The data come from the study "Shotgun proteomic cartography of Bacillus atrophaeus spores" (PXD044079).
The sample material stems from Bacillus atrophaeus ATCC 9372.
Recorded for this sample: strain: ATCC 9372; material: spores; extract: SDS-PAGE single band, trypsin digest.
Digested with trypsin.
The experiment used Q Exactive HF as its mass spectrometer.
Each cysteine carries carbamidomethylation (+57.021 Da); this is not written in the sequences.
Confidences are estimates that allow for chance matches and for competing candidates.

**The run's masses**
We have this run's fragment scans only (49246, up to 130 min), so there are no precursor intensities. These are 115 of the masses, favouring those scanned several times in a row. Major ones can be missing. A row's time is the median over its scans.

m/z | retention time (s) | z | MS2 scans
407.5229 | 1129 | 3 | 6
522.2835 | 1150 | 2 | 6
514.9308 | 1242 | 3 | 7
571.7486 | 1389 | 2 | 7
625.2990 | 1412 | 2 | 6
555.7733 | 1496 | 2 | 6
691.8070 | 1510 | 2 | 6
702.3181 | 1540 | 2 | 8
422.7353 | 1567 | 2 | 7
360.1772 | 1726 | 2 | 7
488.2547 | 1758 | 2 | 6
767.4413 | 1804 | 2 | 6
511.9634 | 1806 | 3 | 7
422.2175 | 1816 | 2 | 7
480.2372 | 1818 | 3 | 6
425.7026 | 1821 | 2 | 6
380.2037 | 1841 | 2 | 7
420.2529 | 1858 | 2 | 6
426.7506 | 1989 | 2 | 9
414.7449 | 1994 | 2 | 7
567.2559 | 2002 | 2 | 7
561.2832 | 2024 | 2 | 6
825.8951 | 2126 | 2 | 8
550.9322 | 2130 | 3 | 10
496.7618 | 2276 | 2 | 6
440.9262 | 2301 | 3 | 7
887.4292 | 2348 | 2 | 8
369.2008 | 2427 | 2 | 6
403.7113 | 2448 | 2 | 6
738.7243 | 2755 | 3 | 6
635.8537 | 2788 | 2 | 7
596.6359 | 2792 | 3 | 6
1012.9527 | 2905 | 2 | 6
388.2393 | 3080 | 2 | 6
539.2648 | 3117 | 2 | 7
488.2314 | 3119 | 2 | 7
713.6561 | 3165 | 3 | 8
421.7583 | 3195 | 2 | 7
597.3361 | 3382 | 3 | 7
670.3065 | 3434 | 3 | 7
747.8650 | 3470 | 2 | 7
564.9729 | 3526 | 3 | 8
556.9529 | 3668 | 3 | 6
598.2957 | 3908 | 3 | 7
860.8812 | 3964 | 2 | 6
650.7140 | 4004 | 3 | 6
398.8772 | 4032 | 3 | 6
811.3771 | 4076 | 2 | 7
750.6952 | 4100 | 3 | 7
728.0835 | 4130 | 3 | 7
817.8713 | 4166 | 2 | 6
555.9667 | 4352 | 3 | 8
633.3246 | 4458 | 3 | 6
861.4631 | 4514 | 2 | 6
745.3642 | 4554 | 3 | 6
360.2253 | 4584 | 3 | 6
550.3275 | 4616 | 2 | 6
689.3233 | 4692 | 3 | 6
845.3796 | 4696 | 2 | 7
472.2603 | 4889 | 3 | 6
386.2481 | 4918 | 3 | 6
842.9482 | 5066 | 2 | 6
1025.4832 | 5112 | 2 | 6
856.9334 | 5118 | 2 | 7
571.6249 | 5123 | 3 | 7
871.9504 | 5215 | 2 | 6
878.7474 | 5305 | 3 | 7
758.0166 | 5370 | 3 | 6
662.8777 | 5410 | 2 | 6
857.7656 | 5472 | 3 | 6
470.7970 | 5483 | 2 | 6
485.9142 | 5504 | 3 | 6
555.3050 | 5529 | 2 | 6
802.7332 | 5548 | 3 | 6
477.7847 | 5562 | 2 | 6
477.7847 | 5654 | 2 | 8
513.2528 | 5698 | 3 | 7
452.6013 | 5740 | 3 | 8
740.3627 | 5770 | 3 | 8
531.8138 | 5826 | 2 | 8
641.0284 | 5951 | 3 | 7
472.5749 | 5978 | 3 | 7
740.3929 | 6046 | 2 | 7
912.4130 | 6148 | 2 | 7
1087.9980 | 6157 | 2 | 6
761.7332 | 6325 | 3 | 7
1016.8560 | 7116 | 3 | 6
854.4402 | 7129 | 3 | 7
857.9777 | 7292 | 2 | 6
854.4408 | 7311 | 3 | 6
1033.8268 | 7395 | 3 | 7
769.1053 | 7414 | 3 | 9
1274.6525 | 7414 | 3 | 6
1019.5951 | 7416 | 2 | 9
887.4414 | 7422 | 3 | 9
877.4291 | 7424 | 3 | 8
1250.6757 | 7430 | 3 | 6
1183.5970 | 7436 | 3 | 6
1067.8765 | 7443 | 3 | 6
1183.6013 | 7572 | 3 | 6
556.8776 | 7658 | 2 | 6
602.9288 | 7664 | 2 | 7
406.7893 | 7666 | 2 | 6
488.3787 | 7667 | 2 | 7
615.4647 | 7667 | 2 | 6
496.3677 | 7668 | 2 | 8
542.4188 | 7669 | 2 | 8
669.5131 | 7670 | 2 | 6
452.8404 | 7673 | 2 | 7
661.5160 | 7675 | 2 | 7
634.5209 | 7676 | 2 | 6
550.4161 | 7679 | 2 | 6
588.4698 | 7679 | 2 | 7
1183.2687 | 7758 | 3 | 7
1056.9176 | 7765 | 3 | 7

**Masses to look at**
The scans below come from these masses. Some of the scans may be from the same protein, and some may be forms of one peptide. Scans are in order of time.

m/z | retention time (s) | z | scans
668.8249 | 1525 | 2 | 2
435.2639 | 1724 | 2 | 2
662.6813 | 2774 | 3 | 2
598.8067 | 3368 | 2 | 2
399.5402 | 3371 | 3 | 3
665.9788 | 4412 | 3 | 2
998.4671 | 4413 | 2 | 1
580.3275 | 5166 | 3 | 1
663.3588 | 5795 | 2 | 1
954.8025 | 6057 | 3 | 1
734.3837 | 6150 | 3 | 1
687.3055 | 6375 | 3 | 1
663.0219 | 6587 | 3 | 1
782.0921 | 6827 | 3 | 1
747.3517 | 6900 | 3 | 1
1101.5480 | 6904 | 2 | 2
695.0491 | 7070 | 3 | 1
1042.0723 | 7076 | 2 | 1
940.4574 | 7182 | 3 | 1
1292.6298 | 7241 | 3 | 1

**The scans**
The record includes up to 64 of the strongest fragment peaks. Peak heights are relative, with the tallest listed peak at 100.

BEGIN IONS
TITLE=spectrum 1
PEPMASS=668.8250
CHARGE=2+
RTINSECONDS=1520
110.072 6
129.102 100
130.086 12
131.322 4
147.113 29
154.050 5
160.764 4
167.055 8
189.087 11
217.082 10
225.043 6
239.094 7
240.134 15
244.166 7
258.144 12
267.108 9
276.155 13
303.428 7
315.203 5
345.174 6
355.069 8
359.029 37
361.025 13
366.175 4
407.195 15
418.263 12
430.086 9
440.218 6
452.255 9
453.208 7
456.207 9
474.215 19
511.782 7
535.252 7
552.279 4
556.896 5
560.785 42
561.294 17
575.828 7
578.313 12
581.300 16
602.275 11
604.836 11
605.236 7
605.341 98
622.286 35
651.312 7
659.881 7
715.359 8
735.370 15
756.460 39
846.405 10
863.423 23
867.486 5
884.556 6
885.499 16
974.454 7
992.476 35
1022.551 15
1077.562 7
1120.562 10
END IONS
Peak labels: [(129.102, "y1-H2O"), (130.086, "y1-NH3"), (147.113, "y1"), (189.087, "a2"), (217.082, "b2"), (258.144, "y2-H2O"), (276.155, "y2"), (345.174, "b3"), (407.195, "y3"), (456.207, "b4-H2O"), (474.215, "b4"), (535.252, "y4"), (552.279, "y9-NH3²⁺"), (560.785, "y9²⁺"), (602.275, "b5"), (622.286, "y5"), (715.359, "b6"), (735.370, "y6"), (846.405, "y7-NH3"), (863.423, "y7"), (974.454, "y8-H2O"), (992.476, "y8"), (1120.562, "y9")]
Best candidate: SEKEQISQMEK
Estimated probability: 0.99
Further peaks fit a co-eluting peptide: KSVHEPLQTGIK/2 at m/z 668.88, with b3 315.203, y4 418.263, b5 581.300, y7 756.460, y8 885.499, b10 1077.562

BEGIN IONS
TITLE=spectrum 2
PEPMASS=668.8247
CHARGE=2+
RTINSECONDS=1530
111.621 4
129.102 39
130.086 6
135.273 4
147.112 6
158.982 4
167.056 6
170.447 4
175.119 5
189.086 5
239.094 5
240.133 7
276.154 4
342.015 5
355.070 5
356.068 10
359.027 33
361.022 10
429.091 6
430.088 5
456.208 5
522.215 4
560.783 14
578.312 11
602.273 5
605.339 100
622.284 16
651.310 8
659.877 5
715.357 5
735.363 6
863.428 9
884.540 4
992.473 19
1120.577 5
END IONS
Same precursor as scan 1 and at about the same time. Shared peaks include that scan's y1, y2, y5, y6, y7, y8, y9 and y9²⁺.
Peak labels: [(129.102, "y1-H2O"), (130.086, "y1-NH3"), (147.112, "y1"), (189.086, "a2"), (276.154, "y2"), (456.208, "b4-H2O"), (560.783, "y9²⁺"), (602.273, "b5"), (622.284, "y5"), (715.357, "b6"), (735.363, "y6"), (863.428, "y7"), (992.473, "y8"), (1120.577, "y9")]
Best candidate: SEKEQISQMEK
Estimated probability: 0.99

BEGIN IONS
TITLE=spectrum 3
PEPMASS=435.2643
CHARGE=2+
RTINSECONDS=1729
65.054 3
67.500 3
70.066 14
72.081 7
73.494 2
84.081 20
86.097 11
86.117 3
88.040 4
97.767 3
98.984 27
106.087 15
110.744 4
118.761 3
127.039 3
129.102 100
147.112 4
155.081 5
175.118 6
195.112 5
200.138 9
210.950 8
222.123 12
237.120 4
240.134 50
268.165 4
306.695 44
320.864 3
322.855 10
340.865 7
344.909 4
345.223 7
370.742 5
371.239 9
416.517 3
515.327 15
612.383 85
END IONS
Peak labels: [(70.066, "imm P"), (84.081, "imm K-NH3"), (86.097, "imm L/I"), (155.081, "internal PG"), (175.118, "y1"), (240.134, "b2-H2O"), (268.165, "internal PGI"), (306.695, "y6²⁺"), (345.223, "y3"), (370.742, "y7²⁺"), (515.327, "y5"), (612.383, "y6")]
Best candidate: EKPGILGR
Estimated probability: 0.99

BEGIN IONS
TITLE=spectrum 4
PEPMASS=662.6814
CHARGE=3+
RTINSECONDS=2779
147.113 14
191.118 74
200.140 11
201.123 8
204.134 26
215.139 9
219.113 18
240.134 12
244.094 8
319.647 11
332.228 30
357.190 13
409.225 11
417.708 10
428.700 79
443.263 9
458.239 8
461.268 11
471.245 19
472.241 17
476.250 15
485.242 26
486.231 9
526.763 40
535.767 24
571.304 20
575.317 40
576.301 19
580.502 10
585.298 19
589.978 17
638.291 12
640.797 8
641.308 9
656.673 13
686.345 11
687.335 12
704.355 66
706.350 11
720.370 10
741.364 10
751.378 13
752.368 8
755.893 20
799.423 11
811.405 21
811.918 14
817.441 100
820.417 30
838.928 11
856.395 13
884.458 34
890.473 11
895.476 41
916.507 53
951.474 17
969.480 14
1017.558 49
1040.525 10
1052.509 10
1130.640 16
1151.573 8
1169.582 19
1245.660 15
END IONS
Peak labels: [(147.113, "y1"), (191.118, "a2"), (201.123, "internal TV"), (204.134, "y2"), (215.139, "internal LT"), (219.113, "b2"), (244.094, "internal EN"), (332.228, "y3"), (409.225, "y7²⁺"), (428.700, "b8²⁺"), (443.263, "y4-H2O"), (458.239, "b4-H2O"), (461.268, "y4"), (476.250, "b4"), (485.242, "b9²⁺"), (526.763, "b10-H2O²⁺"), (535.767, "b10²⁺"), (575.317, "y5"), (576.301, "b11-H2O²⁺"), (585.298, "b11²⁺"), (589.978, "y16³⁺"), (656.673, "parent-H2O³⁺"), (686.345, "y6-H2O"), (687.335, "y6-NH3"), (704.355, "y6"), (720.370, "y13²⁺"), (741.364, "b7"), (755.893, "y14²⁺"), (799.423, "y7-H2O"), (811.405, "y15-H2O²⁺"), (817.441, "y7"), (820.417, "y15²⁺"), (856.395, "b8"), (884.458, "y16²⁺"), (916.507, "y8"), (951.474, "b9-H2O"), (969.480, "b9"), (1017.558, "y9"), (1052.509, "b10-H2O"), (1130.640, "y10"), (1151.573, "b11-H2O"), (1169.582, "b11"), (1245.660, "y11")]
Best candidate: AFKEAGHDLTVIENEKGK
Estimated probability: 0.99

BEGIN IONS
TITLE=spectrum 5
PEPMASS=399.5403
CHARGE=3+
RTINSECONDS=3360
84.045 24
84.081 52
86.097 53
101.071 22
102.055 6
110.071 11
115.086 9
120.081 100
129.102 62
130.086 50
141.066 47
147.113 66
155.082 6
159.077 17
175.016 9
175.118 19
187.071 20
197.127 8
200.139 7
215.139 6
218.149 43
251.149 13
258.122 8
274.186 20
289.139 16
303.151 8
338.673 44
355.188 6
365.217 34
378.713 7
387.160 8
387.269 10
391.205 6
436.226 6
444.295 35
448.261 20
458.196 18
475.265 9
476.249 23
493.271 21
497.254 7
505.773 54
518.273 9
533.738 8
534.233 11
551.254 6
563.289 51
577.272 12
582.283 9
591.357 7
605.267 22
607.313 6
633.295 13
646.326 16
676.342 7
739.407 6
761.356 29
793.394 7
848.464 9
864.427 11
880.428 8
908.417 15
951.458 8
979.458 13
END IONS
Peak labels: [(84.045, "imm Q-NH3"), (84.081, "imm K-NH3"), (101.071, "imm Q"), (120.081, "imm F"), (129.102, "y1-H2O"), (130.086, "y1-NH3"), (147.113, "y1"), (159.077, "a2"), (187.071, "b2"), (200.139, "y2-H2O"), (218.149, "y2"), (365.217, "y3"), (387.160, "internal DDR"), (448.261, "y7²⁺"), (458.196, "b4"), (475.265, "y4-H2O"), (476.249, "y4-NH3"), (493.271, "y4"), (497.254, "y8-NH3²⁺"), (505.773, "y8²⁺"), (518.273, "internal DRFV"), (534.233, "internal DDRF"), (563.289, "y9²⁺"), (577.272, "a5"), (605.267, "b5"), (739.407, "y6"), (979.458, "b8")]
Best candidate: ADDRFVQFAK
Estimated probability: 0.99

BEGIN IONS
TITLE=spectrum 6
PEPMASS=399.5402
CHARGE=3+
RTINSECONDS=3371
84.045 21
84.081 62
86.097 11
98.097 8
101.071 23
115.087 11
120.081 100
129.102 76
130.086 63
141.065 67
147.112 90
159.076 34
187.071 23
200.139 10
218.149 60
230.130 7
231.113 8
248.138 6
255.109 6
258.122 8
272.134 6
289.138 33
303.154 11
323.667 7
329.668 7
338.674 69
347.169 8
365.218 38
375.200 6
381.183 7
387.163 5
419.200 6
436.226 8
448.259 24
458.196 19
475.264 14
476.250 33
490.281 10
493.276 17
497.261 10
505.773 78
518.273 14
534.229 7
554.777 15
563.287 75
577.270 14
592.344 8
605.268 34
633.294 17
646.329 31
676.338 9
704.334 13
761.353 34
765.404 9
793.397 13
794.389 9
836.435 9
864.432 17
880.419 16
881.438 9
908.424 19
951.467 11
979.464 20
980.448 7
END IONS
The same precursor as scan 5 and at about the same time. Recurring here: scan 5's b8, y1, y2, y3, y4, y7²⁺, y8²⁺ and y9²⁺.
Peak labels: [(84.045, "imm Q-NH3"), (84.081, "imm K-NH3"), (101.071, "imm Q"), (120.081, "imm F"), (129.102, "y1-H2O"), (130.086, "y1-NH3"), (147.112, "y1"), (159.076, "a2"), (187.071, "b2"), (200.139, "y2-H2O"), (218.149, "y2"), (272.134, "internal DR"), (347.169, "internal QFA"), (365.218, "y3"), (375.200, "internal FVQ"), (387.163, "internal DDR"), (419.200, "internal DRF"), (448.259, "y7²⁺"), (458.196, "b4"), (475.264, "y4-H2O"), (476.250, "y4-NH3"), (493.276, "y4"), (497.261, "y8-NH3²⁺"), (505.773, "y8²⁺"), (518.273, "internal DRFV"), (534.229, "internal DDRF"), (554.777, "y9-NH3²⁺"), (563.287, "y9²⁺"), (577.270, "a5"), (592.344, "y5"), (605.268, "b5"), (676.338, "a6"), (704.334, "b6"), (951.467, "a8"), (979.464, "b8")]
Best candidate: ADDRFVQFAK
Estimated probability: 0.99

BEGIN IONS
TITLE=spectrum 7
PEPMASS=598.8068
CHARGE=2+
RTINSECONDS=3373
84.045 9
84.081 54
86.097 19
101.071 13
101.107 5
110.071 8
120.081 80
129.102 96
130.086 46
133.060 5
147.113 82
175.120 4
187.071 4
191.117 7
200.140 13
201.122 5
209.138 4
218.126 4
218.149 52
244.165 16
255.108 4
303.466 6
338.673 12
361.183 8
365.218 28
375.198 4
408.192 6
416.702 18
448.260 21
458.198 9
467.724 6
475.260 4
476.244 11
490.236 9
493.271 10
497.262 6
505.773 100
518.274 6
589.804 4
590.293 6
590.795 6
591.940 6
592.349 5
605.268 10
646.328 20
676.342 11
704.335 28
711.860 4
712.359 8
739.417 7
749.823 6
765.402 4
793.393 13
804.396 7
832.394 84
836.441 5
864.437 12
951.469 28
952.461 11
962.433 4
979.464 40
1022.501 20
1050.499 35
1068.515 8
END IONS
Same neutral mass as scan 5, at another charge and at about the same time. The peaks in common include that scan's b8, y1, y2, y3, y4, y6, y7²⁺ and y8²⁺.
Peak labels: [(84.045, "imm Q-NH3"), (84.081, "imm K-NH3"), (101.071, "imm Q"), (101.107, "imm K"), (120.081, "imm F"), (129.102, "y1-H2O"), (130.086, "y1-NH3"), (147.113, "y1"), (187.071, "b2"), (200.140, "y2-H2O"), (201.122, "y2-NH3"), (218.149, "y2"), (365.218, "y3"), (416.702, "b7²⁺"), (448.260, "y7²⁺"), (458.198, "b4"), (490.236, "b8²⁺"), (493.271, "y4"), (497.262, "y8-NH3²⁺"), (505.773, "y8²⁺"), (518.274, "internal DRFV"), (589.804, "parent-H2O²⁺"), (590.293, "parent-NH3²⁺"), (590.795, "parent-NH3²⁺ isotope"), (592.349, "y5"), (605.268, "b5"), (676.342, "a6"), (704.335, "b6"), (739.417, "y6"), (804.396, "a7"), (832.394, "b7"), (951.469, "a8"), (962.433, "b8-NH3"), (979.464, "b8"), (1022.501, "a9"), (1050.499, "b9")]
Best candidate: ADDRFVQFAK
Estimated probability: 0.99

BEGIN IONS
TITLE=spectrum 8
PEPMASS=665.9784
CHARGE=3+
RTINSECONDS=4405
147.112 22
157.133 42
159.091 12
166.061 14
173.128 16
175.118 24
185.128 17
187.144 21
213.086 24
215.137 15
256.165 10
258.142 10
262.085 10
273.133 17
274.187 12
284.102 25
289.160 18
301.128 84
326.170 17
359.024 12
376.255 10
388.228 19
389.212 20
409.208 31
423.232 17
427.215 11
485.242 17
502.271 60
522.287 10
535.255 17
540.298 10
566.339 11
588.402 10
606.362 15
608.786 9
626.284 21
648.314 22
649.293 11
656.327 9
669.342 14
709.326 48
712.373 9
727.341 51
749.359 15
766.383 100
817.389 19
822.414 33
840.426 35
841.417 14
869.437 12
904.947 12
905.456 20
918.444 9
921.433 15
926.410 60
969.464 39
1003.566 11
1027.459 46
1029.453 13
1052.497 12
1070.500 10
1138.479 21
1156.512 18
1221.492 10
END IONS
Peak labels: [(175.118, "y1"), (187.144, "internal LT-CO"), (213.086, "internal PD"), (215.137, "internal LT"), (262.085, "internal TC"), (273.133, "a2"), (289.160, "y2"), (301.128, "b2"), (326.170, "internal PDL"), (388.228, "y3"), (427.215, "internal PDLT"), (502.271, "y4"), (540.298, "internal PDLTI"), (626.284, "b5"), (648.314, "y5-NH3"), (669.342, "internal PDLTIE"), (709.326, "b6-H2O"), (727.341, "b6"), (749.359, "y6-NH3"), (766.383, "y6"), (822.414, "b7-H2O"), (840.426, "b7"), (926.410, "y7"), (969.464, "b8"), (1027.459, "y8"), (1052.497, "b9-H2O"), (1138.479, "y9-H2O"), (1156.512, "y9")]
Best candidate: YHPDLTIETCTYNVNR
Estimated probability: 0.99

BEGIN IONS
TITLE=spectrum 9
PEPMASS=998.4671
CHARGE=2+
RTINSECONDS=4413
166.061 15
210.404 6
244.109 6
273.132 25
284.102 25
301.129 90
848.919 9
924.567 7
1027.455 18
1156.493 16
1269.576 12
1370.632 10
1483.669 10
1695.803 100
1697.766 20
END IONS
The same neutral mass as scan 8, at another charge and at about the same time. Shared peaks include scan 8's b2, y8 and y9.
Peak labels: [(273.132, "a2"), (301.129, "b2"), (1027.455, "y8"), (1156.493, "y9"), (1269.576, "y10"), (1370.632, "y11"), (1695.803, "y14")]
Best candidate: YHPDLTIETCTYNVNR
Estimated probability: 0.90

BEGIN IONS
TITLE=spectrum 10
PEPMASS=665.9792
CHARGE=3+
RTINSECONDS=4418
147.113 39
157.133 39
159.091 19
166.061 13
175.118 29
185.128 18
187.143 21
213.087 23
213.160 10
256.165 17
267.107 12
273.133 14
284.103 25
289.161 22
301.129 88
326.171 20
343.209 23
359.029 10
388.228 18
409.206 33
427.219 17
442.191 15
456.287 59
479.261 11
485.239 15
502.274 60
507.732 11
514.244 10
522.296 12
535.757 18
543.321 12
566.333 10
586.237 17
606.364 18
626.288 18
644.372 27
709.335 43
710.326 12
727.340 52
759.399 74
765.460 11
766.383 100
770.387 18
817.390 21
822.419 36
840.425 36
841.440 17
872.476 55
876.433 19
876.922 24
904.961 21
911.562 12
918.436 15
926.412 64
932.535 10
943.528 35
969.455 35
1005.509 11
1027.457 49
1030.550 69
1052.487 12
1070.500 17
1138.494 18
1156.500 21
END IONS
Same precursor as scan 8 and at about the same time. The peaks in common include scan 8's y1, y2, y3, y4, y6, y7, y8 and y9.
Peak labels: [(175.118, "y1"), (213.087, "internal PD"), (273.133, "a2"), (289.161, "y2"), (301.129, "b2"), (326.171, "internal PDL"), (388.228, "y3"), (427.219, "internal PDLT"), (485.239, "b8²⁺"), (502.274, "y4"), (535.757, "b9²⁺"), (626.288, "b5"), (709.335, "b6-H2O"), (727.340, "b6"), (766.383, "y6"), (822.419, "b7-H2O"), (840.425, "b7"), (926.412, "y7"), (969.455, "b8"), (1027.457, "y8"), (1052.487, "b9-H2O"), (1070.500, "b9"), (1138.494, "y9-H2O"), (1156.500, "y9")]
Best candidate: YHPDLTIETCTYNVNR
Estimated probability: 0.99

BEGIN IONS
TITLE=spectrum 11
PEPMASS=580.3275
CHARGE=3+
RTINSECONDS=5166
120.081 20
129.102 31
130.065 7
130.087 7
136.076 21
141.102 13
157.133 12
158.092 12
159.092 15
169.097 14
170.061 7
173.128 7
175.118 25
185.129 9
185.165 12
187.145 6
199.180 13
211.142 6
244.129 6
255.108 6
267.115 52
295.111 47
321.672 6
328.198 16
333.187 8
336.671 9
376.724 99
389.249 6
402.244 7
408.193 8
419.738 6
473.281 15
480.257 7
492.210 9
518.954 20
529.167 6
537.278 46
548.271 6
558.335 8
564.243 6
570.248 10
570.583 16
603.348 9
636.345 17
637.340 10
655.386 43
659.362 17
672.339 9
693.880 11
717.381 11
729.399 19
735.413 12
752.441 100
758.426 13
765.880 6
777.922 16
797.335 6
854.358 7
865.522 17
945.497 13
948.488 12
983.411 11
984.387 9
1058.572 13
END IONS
Peak labels: [(157.133, "a2"), (158.092, "y1-NH3"), (175.118, "y1"), (185.129, "b2"), (389.249, "y3"), (518.954, "y14³⁺"), (603.348, "y5"), (693.880, "y12²⁺"), (717.381, "y6"), (729.399, "y13²⁺"), (777.922, "y14²⁺"), (945.497, "y8"), (1058.572, "y9")]
Best candidate: IAPAAEKLDLNDVTLR
Estimated probability: 0.99
Further peaks fit a co-eluting peptide: MYLPPGGLGVR/2 at m/z 580.32, with b2 295.111, b3 408.193, y6 558.335, y7 655.386, y8 752.441, y9 865.522

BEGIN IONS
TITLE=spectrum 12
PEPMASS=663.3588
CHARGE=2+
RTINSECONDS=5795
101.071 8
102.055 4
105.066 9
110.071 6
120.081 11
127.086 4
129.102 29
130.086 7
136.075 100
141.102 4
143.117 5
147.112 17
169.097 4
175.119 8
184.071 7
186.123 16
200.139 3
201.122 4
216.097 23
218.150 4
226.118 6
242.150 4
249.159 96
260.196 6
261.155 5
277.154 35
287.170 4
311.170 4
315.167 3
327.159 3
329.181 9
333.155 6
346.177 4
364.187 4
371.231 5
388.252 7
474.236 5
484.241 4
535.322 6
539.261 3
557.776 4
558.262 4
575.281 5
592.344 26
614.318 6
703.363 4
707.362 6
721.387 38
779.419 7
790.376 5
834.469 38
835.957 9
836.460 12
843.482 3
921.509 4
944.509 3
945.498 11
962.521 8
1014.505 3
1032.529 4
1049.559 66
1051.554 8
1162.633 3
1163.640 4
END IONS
Peak labels: [(101.071, "imm Q"), (102.055, "imm E"), (120.081, "imm F"), (129.102, "y1-H2O"), (130.086, "y1-NH3"), (136.075, "imm Y"), (147.112, "y1"), (201.122, "internal LS"), (216.097, "internal SQ"), (242.150, "internal QI"), (249.159, "a2"), (260.196, "y2"), (277.154, "b2"), (311.170, "internal LSQ-H2O"), (329.181, "internal LSQ"), (333.155, "internal GFQ"), (346.177, "b3-H2O"), (364.187, "b3"), (371.231, "y3-NH3"), (388.252, "y3"), (474.236, "b4-H2O"), (535.322, "y4"), (592.344, "y5"), (721.387, "y6"), (834.469, "y7"), (944.509, "y8-H2O"), (945.498, "y8-NH3"), (962.521, "y8"), (1032.529, "y9-NH3"), (1049.559, "y9"), (1162.633, "y10"), (1163.640, "y10 isotope")]
Best candidate: YLSQIEGFQLK
Estimated probability: 0.99

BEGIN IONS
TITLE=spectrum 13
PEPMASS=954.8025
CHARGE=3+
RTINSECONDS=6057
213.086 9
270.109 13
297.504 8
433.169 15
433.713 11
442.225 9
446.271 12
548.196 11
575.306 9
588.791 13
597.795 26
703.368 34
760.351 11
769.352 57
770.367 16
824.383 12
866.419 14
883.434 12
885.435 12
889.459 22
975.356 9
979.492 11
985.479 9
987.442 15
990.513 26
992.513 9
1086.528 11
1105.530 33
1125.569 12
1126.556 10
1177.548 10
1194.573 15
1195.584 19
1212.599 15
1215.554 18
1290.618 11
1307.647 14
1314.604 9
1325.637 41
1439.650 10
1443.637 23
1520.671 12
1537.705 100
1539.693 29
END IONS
Peak labels: [(213.086, "internal PD"), (270.109, "internal PDG"), (433.169, "internal PDGY"), (433.713, "b7-NH3²⁺"), (442.225, "b7²⁺"), (446.271, "y4"), (548.196, "internal PDGYD"), (575.306, "y5"), (597.795, "b10-H2O²⁺"), (703.368, "y6"), (760.351, "y14-H2O²⁺"), (769.352, "y14²⁺"), (866.419, "b7-NH3"), (883.434, "b7"), (889.459, "y8"), (979.492, "b8-NH3"), (987.442, "b17²⁺"), (990.513, "y9"), (1105.530, "y10"), (1125.569, "b9"), (1194.573, "b10-H2O"), (1195.584, "b10-NH3"), (1212.599, "b10"), (1307.647, "y12-H2O"), (1325.637, "y12"), (1520.671, "y14-NH3"), (1537.705, "y14")]
Best candidate: QVQLHNYIESLPDGYDTSVQETGIR
Estimated probability: 0.90

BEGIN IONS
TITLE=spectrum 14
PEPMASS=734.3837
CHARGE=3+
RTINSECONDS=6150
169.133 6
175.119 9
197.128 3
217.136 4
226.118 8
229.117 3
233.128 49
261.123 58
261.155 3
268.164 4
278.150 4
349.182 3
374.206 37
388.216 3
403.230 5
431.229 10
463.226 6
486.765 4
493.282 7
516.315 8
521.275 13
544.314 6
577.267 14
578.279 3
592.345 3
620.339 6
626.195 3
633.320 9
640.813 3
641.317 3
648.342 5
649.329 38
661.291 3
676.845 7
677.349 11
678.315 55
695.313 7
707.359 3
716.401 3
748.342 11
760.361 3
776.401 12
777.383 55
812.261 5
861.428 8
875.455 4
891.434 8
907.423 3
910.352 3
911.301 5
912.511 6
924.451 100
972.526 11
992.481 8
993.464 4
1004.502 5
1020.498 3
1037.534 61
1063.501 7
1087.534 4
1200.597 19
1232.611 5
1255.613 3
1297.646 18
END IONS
Peak labels: [(175.119, "y1"), (197.128, "b2-CH4SO"), (233.128, "a2"), (261.123, "b2"), (716.401, "y6"), (1255.613, "b11")]
Best candidate: M(ox)INVLIVEDDPMVGELNKR
Estimated probability: 0.30
Not ruled out: MINVLIVEDDPM(ox)VGELNKR - 0.30
Further peaks fit a co-eluting peptide: GIPYLFVTNNSSR/2 at m/z 734.38, with b3 268.164, y3 349.182, b4 431.229, y4 463.226, b5 544.314, y5 577.267, y6 678.315, y7 777.383, y8 924.451, y9 1037.534, y10 1200.597, y11 1297.646

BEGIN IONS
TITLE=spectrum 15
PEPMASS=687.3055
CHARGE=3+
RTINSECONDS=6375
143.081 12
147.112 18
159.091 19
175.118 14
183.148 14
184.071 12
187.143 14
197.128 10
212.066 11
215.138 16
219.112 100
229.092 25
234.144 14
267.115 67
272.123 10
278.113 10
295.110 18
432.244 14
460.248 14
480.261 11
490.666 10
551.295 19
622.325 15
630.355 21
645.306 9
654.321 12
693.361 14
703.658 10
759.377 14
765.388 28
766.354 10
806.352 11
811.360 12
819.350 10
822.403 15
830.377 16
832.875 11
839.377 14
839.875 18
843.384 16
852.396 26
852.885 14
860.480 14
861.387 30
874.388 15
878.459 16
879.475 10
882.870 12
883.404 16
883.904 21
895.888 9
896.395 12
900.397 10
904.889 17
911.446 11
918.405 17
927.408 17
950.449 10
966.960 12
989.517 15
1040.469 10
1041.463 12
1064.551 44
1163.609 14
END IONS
Peak labels: no ion series assigned
Best candidate: none found

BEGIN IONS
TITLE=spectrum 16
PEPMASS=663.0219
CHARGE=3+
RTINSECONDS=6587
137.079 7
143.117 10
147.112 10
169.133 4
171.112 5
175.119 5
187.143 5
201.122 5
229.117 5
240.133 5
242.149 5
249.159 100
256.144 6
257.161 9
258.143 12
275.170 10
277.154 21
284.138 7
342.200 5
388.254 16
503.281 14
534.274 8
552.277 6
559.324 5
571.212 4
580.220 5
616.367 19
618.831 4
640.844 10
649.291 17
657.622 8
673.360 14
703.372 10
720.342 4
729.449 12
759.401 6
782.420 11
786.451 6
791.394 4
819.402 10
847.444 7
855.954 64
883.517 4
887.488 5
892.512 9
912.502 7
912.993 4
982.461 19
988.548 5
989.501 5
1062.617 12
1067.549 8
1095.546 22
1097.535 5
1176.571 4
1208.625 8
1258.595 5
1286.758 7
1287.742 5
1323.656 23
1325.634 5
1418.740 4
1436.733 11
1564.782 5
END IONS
Peak labels: [(143.117, "a1"), (171.112, "b1"), (175.119, "y1"), (257.161, "a2"), (729.449, "y6"), (892.512, "y7"), (1095.546, "b8")]
Best candidate: (ac)-KNEEWIRPYIKQNAR
Estimated probability: 0.40
Not ruled out: K(ac)NEEWIRPYIKQNAR - 0.05

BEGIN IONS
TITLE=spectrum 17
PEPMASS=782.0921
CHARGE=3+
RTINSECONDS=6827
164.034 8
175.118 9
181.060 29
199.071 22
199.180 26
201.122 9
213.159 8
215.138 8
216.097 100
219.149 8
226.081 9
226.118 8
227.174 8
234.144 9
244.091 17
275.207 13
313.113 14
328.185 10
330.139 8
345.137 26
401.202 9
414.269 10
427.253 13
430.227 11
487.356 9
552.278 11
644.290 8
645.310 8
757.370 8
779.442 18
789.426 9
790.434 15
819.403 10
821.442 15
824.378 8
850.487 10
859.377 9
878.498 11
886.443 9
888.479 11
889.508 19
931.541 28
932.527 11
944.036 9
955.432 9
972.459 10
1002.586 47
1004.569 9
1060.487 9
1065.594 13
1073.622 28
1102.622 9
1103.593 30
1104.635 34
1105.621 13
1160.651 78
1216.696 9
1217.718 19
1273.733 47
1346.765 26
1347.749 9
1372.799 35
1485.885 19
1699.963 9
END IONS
Peak labels: [(199.071, "b2-NH3"), (201.122, "internal IS"), (213.159, "internal VI"), (216.097, "b2"), (226.081, "internal NE-H2O"), (244.091, "internal NE"), (275.207, "y2"), (313.113, "b3-NH3"), (328.185, "internal DVI"), (330.139, "b3"), (401.202, "internal SVDV"), (427.253, "internal VDVI"), (487.356, "y4"), (850.487, "y16²⁺"), (859.377, "b8"), (931.541, "y8"), (955.432, "b9-NH3"), (972.459, "b9"), (1002.586, "y9"), (1073.622, "y10"), (1160.651, "y11"), (1273.733, "y12"), (1372.799, "y13"), (1485.885, "y14"), (1699.963, "y16")]
Best candidate: SQNESVDVIVISAASELDVIKK
Estimated probability: 0.99

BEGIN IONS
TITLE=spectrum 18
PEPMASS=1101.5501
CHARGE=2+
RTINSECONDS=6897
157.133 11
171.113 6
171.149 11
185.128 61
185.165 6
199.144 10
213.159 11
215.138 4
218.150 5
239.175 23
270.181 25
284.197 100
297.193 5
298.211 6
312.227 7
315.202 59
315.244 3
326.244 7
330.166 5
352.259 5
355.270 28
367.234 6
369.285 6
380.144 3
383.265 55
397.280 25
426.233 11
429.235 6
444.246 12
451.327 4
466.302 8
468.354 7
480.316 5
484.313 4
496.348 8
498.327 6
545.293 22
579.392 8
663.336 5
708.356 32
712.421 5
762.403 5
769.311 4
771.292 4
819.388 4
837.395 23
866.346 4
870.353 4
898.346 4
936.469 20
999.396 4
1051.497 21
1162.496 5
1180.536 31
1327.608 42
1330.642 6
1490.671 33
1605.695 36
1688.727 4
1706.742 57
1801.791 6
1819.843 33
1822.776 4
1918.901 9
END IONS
Peak labels: [(157.133, "a2"), (171.113, "internal AV"), (171.149, "internal VV-CO"), (185.128, "b2"), (185.165, "internal VL-CO"), (199.144, "internal VV"), (213.159, "internal VL"), (215.138, "internal LT"), (218.150, "y2"), (270.181, "internal AVV"), (284.197, "b3"), (297.193, "y3-H2O"), (312.227, "internal VVL"), (315.202, "y3"), (330.166, "internal LTD"), (355.270, "a4"), (380.144, "internal TDY"), (383.265, "b4"), (426.233, "y4-H2O"), (429.235, "internal VLTD"), (444.246, "y4"), (468.354, "a5"), (496.348, "b5"), (545.293, "y5"), (579.392, "b6-H2O"), (708.356, "y6"), (712.421, "b7"), (819.388, "y7-H2O"), (837.395, "y7"), (936.469, "y8"), (1051.497, "y9"), (1180.536, "y10"), (1327.608, "y11"), (1490.671, "y12"), (1605.695, "y13"), (1688.727, "y14-H2O"), (1706.742, "y14"), (1819.843, "y15"), (1918.901, "y16")]
Best candidate: IAVVLTDYFEDVEYTEPAK
Estimated probability: 0.99

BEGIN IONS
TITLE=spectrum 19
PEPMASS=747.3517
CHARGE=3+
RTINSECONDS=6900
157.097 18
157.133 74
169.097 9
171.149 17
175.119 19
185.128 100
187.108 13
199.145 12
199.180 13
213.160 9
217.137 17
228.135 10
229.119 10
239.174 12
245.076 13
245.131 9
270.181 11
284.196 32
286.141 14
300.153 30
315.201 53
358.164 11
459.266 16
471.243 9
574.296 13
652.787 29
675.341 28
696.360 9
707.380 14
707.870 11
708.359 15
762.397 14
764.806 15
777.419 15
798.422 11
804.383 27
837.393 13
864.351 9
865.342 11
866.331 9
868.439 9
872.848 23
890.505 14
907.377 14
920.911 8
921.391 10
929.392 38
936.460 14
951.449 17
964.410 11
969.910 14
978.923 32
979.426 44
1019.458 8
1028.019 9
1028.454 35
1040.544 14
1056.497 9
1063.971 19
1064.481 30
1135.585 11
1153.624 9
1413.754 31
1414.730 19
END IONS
Compared with scan 18, this peptide measures about 37.95 Da heavier. Shared peaks include that scan's b2, b3, y3, y6, y7 and y8.
Peak labels: [(157.133, "a2"), (169.097, "internal PA"), (171.149, "internal VV-CO"), (185.128, "b2"), (199.145, "internal VV"), (213.160, "internal VL"), (229.119, "internal VE"), (270.181, "internal AVV"), (284.196, "b3"), (315.201, "y3"), (708.359, "y6"), (764.806, "y12²⁺"), (837.393, "y7"), (864.351, "y14-NH3²⁺"), (872.848, "y14²⁺"), (929.392, "y15²⁺"), (936.460, "y8"), (969.910, "y16-H2O²⁺"), (978.923, "y16²⁺"), (979.426, "y16²⁺ isotope"), (1019.458, "y17-H2O²⁺"), (1028.454, "y17²⁺"), (1063.971, "y18²⁺"), (1064.481, "y18²⁺ isotope")]
Best candidate: IAVVLTDYFEDVEYTEPAK and a potassium ion in place of a proton (+37.956 Da), position not fixed by the fragments
Estimated probability: 0.90

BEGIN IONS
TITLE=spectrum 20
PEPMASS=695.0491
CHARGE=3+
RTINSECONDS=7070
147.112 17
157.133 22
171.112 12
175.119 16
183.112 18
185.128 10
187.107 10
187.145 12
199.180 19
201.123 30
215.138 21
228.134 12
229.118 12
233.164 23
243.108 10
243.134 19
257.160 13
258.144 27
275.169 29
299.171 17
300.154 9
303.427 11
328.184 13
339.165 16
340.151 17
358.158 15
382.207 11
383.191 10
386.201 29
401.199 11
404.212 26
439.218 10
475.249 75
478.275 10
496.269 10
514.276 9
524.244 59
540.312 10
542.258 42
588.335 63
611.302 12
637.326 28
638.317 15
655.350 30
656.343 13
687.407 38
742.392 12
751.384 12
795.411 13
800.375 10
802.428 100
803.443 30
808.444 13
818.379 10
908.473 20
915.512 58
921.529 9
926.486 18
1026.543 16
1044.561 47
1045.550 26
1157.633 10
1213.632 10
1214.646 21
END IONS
Peak labels: [(147.112, "y1"), (157.133, "internal AI-CO"), (171.112, "internal GI"), (185.128, "internal AI"), (187.145, "internal LT-CO"), (201.123, "a2"), (215.138, "internal LT"), (228.134, "internal VQ"), (229.118, "b2"), (243.108, "internal QN"), (243.134, "internal IE"), (257.160, "y2-H2O"), (258.144, "y2-NH3"), (275.169, "y2"), (299.171, "internal NAI"), (300.154, "internal GIE"), (328.184, "internal LDV"), (339.165, "b3-H2O"), (340.151, "b3-NH3"), (358.158, "internal ELD"), (386.201, "y3-H2O"), (401.199, "internal TGIE"), (404.212, "y3"), (475.249, "y4"), (514.276, "y9-NH3²⁺"), (524.244, "b5-H2O"), (542.258, "b5"), (588.335, "y5"), (637.326, "b6-H2O"), (638.317, "b6-NH3"), (655.350, "b6"), (687.407, "y6"), (751.384, "b7-NH3"), (802.428, "y7"), (908.473, "b9-H2O"), (915.512, "y8"), (926.486, "b9"), (1026.543, "y9-H2O"), (1044.561, "y9"), (1157.633, "y10"), (1214.646, "y11")]
Best candidate: EVQNAILTGIELDVLAEQK
Estimated probability: 0.99

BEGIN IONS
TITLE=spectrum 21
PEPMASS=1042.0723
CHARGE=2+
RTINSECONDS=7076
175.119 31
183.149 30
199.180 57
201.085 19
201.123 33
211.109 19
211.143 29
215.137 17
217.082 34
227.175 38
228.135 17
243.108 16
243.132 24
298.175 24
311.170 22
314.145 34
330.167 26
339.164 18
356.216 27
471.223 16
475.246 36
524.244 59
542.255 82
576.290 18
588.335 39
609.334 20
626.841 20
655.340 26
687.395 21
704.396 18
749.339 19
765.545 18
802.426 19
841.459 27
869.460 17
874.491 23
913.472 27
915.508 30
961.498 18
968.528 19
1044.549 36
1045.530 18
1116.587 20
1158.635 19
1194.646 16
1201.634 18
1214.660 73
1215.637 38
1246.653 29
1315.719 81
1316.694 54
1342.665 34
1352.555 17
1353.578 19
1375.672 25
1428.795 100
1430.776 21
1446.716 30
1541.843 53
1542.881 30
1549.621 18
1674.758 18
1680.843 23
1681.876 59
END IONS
Same neutral mass as scan 20, in a different charge state and at about the same time. Shared peaks include that scan's b6, y4, y5, y6, y7, y8, y9 and y11.
Peak labels: [(201.123, "a2"), (211.109, "b2-H2O"), (314.145, "internal QNA"), (339.164, "b3-H2O"), (356.216, "internal IEL"), (471.223, "b4"), (475.246, "y4"), (524.244, "b5-H2O"), (542.255, "b5"), (588.335, "y5"), (655.340, "b6"), (687.395, "y6"), (802.426, "y7"), (869.460, "b8"), (915.508, "y8"), (968.528, "y18-H2O²⁺"), (1044.549, "y9"), (1214.660, "y11"), (1315.719, "y12"), (1428.795, "y13")]
Best candidate: EVQNAILTGIELDVLAEQK
Estimated probability: 0.99

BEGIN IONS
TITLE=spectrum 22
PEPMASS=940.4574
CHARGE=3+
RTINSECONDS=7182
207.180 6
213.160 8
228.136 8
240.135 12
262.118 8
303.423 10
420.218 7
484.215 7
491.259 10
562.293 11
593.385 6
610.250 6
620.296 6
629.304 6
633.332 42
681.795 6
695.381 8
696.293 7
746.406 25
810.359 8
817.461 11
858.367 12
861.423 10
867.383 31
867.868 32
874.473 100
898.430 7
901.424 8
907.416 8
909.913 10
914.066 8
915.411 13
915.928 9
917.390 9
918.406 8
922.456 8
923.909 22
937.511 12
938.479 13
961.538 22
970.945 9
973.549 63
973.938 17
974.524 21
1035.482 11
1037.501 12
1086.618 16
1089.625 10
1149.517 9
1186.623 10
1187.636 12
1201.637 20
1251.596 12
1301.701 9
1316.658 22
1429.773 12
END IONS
Peak labels: [(213.160, "internal IV"), (228.136, "b2"), (420.218, "y4"), (491.259, "y5"), (562.293, "y6"), (633.332, "y7"), (746.406, "y8"), (817.461, "y9"), (858.367, "b15-H2O²⁺"), (867.383, "b15²⁺"), (874.473, "y10"), (915.411, "b16-NH3²⁺"), (923.909, "b16²⁺"), (973.549, "y11"), (1037.501, "b19²⁺"), (1086.618, "y12"), (1201.637, "y13"), (1316.658, "y14"), (1429.773, "y15")]
Best candidate: LNDKSTGECHTFLDDIVGAIAAAASSR
Estimated probability: 0.99

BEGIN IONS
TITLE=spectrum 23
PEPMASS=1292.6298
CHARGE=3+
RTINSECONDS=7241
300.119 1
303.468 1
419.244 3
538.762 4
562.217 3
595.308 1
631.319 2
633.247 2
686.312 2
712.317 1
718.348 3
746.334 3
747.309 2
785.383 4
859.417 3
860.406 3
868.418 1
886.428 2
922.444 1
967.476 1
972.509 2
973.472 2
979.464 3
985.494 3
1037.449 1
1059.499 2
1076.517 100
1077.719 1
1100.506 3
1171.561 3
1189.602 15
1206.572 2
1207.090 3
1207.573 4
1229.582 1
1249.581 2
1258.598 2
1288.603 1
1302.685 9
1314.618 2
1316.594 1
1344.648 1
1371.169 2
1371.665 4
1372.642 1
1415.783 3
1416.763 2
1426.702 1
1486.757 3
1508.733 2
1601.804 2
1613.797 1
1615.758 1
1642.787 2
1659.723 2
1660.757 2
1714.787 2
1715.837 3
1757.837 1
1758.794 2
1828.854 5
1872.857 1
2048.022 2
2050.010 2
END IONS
Peak labels: [(300.119, "internal PSD"), (419.244, "y3"), (538.762, "y10²⁺"), (562.217, "internal PSDFD"), (595.308, "y11²⁺"), (631.319, "y5"), (633.247, "internal PSDFDA"), (686.312, "b7"), (718.348, "y6"), (785.383, "b8"), (868.418, "b9-H2O"), (886.428, "b9"), (922.444, "y8"), (967.476, "b10-H2O"), (979.464, "y9"), (985.494, "b10"), (1059.499, "y10-NH3"), (1076.517, "y10"), (1100.506, "b11"), (1171.561, "b12"), (1189.602, "y11"), (1258.598, "b13"), (1302.685, "y12"), (1344.648, "y25-NH3²⁺"), (1371.665, "b14"), (1415.783, "y13"), (1601.804, "y15"), (1615.758, "b16"), (1714.787, "b17"), (1828.854, "b18"), (2048.022, "y19")]
Best candidate: GKQGDAEVTVDASIDEVNPSDFDALLIPGGFSPDMLR
Estimated probability: 0.99

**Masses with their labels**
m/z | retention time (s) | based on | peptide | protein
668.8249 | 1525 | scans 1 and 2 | SEKEQISQMEK | Phosphatidylglycerophosphatase A (A0ABM5M109)
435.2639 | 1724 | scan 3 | EKPGILGR | Phosphatidylglycerophosphatase A (A0ABM5M109)
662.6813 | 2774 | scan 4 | AFKEAGHDLTVIENEKGK | YfkM (A0ABM5LTU7)
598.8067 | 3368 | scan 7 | ADDRFVQFAK | YfkM (A0ABM5LTU7)
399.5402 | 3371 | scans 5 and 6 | ADDRFVQFAK | YfkM (A0ABM5LTU7)
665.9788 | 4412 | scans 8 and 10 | YHPDLTIETCTYNVNR | Phosphatidylglycerophosphatase A (A0ABM5M109)
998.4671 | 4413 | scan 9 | YHPDLTIETCTYNVNR | Phosphatidylglycerophosphatase A (A0ABM5M109)
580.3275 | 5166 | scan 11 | IAPAAEKLDLNDVTLR | ABC membrane transporter (ATP-binding protein) required for cytochrome bd function (A0ABM5M2Q4)
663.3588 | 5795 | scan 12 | YLSQIEGFQLK | Two-component response regulator (A0ABN3ZC98)
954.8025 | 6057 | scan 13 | QVQLHNYIESLPDGYDTSVQETGIR | ABC membrane transporter (ATP-binding protein) required for cytochrome bd function (A0ABM5M2Q4)
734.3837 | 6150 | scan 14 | M(ox)INVLIVEDDPMVGELNKR (only a guess) | Two-component response regulator (A0ABN3ZC98), if the peptide is right
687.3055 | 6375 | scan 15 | unknown | -
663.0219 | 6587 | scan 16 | (ac)-KNEEWIRPYIKQNAR (only a guess) | ABC membrane transporter (ATP-binding protein) required for cytochrome bd function (A0ABM5M2Q4), if the peptide is right
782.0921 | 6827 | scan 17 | SQNESVDVIVISAASELDVIKK | Two-component response regulator (A0ABN3ZC98)
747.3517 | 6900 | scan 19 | IAVVLTDYFEDVEYTEPAK plus a potassium ion in place of a proton (+37.956 Da), site not determined | YfkM (A0ABM5LTU7)
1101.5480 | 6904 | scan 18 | IAVVLTDYFEDVEYTEPAK | YfkM (A0ABM5LTU7)
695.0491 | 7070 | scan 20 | EVQNAILTGIELDVLAEQK | Phosphatidylglycerophosphatase A (A0ABM5M109)
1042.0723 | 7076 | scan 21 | EVQNAILTGIELDVLAEQK | Phosphatidylglycerophosphatase A (A0ABM5M109)
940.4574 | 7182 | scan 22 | LNDKSTGECHTFLDDIVGAIAAAASSR | Phosphatidylglycerophosphatase A (A0ABM5M109)
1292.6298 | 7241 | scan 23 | GKQGDAEVTVDASIDEVNPSDFDALLIPGGFSPDMLR | YfkM (A0ABM5LTU7)

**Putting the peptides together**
- Scans 1, 2, 3, 8, 9, 10, 20, 21 and 22: 5 peptides of Phosphatidylglycerophosphatase A (BATR1942_13965, A0ABM5M109). These scans cover residues 2-12, 39-54, 60-78 and 123-157 of its 166 residues.
- Scans 4, 5, 6, 7, 18, 19 and 23: 4 peptides of YfkM (BATR1942_01500, A0ABM5LTU7). These scans cover residues 5-41 and 45-91 of its 171 residues.
- Scans 11 and 13: 2 peptides of ABC membrane transporter (ATP-binding protein) required for cytochrome bd function (BATR1942_17330, A0ABM5M2Q4). These scans cover residues 323-338 and 448-472 of its 575 residues. Scan 16 may belong here too.
- Scans 12 and 17: 2 peptides of Two-component response regulator (BATR1942_13615, A0ABN3ZC98). These scans cover residues 20-30 and 71-92 of its 235 residues. Scan 14 may belong here too.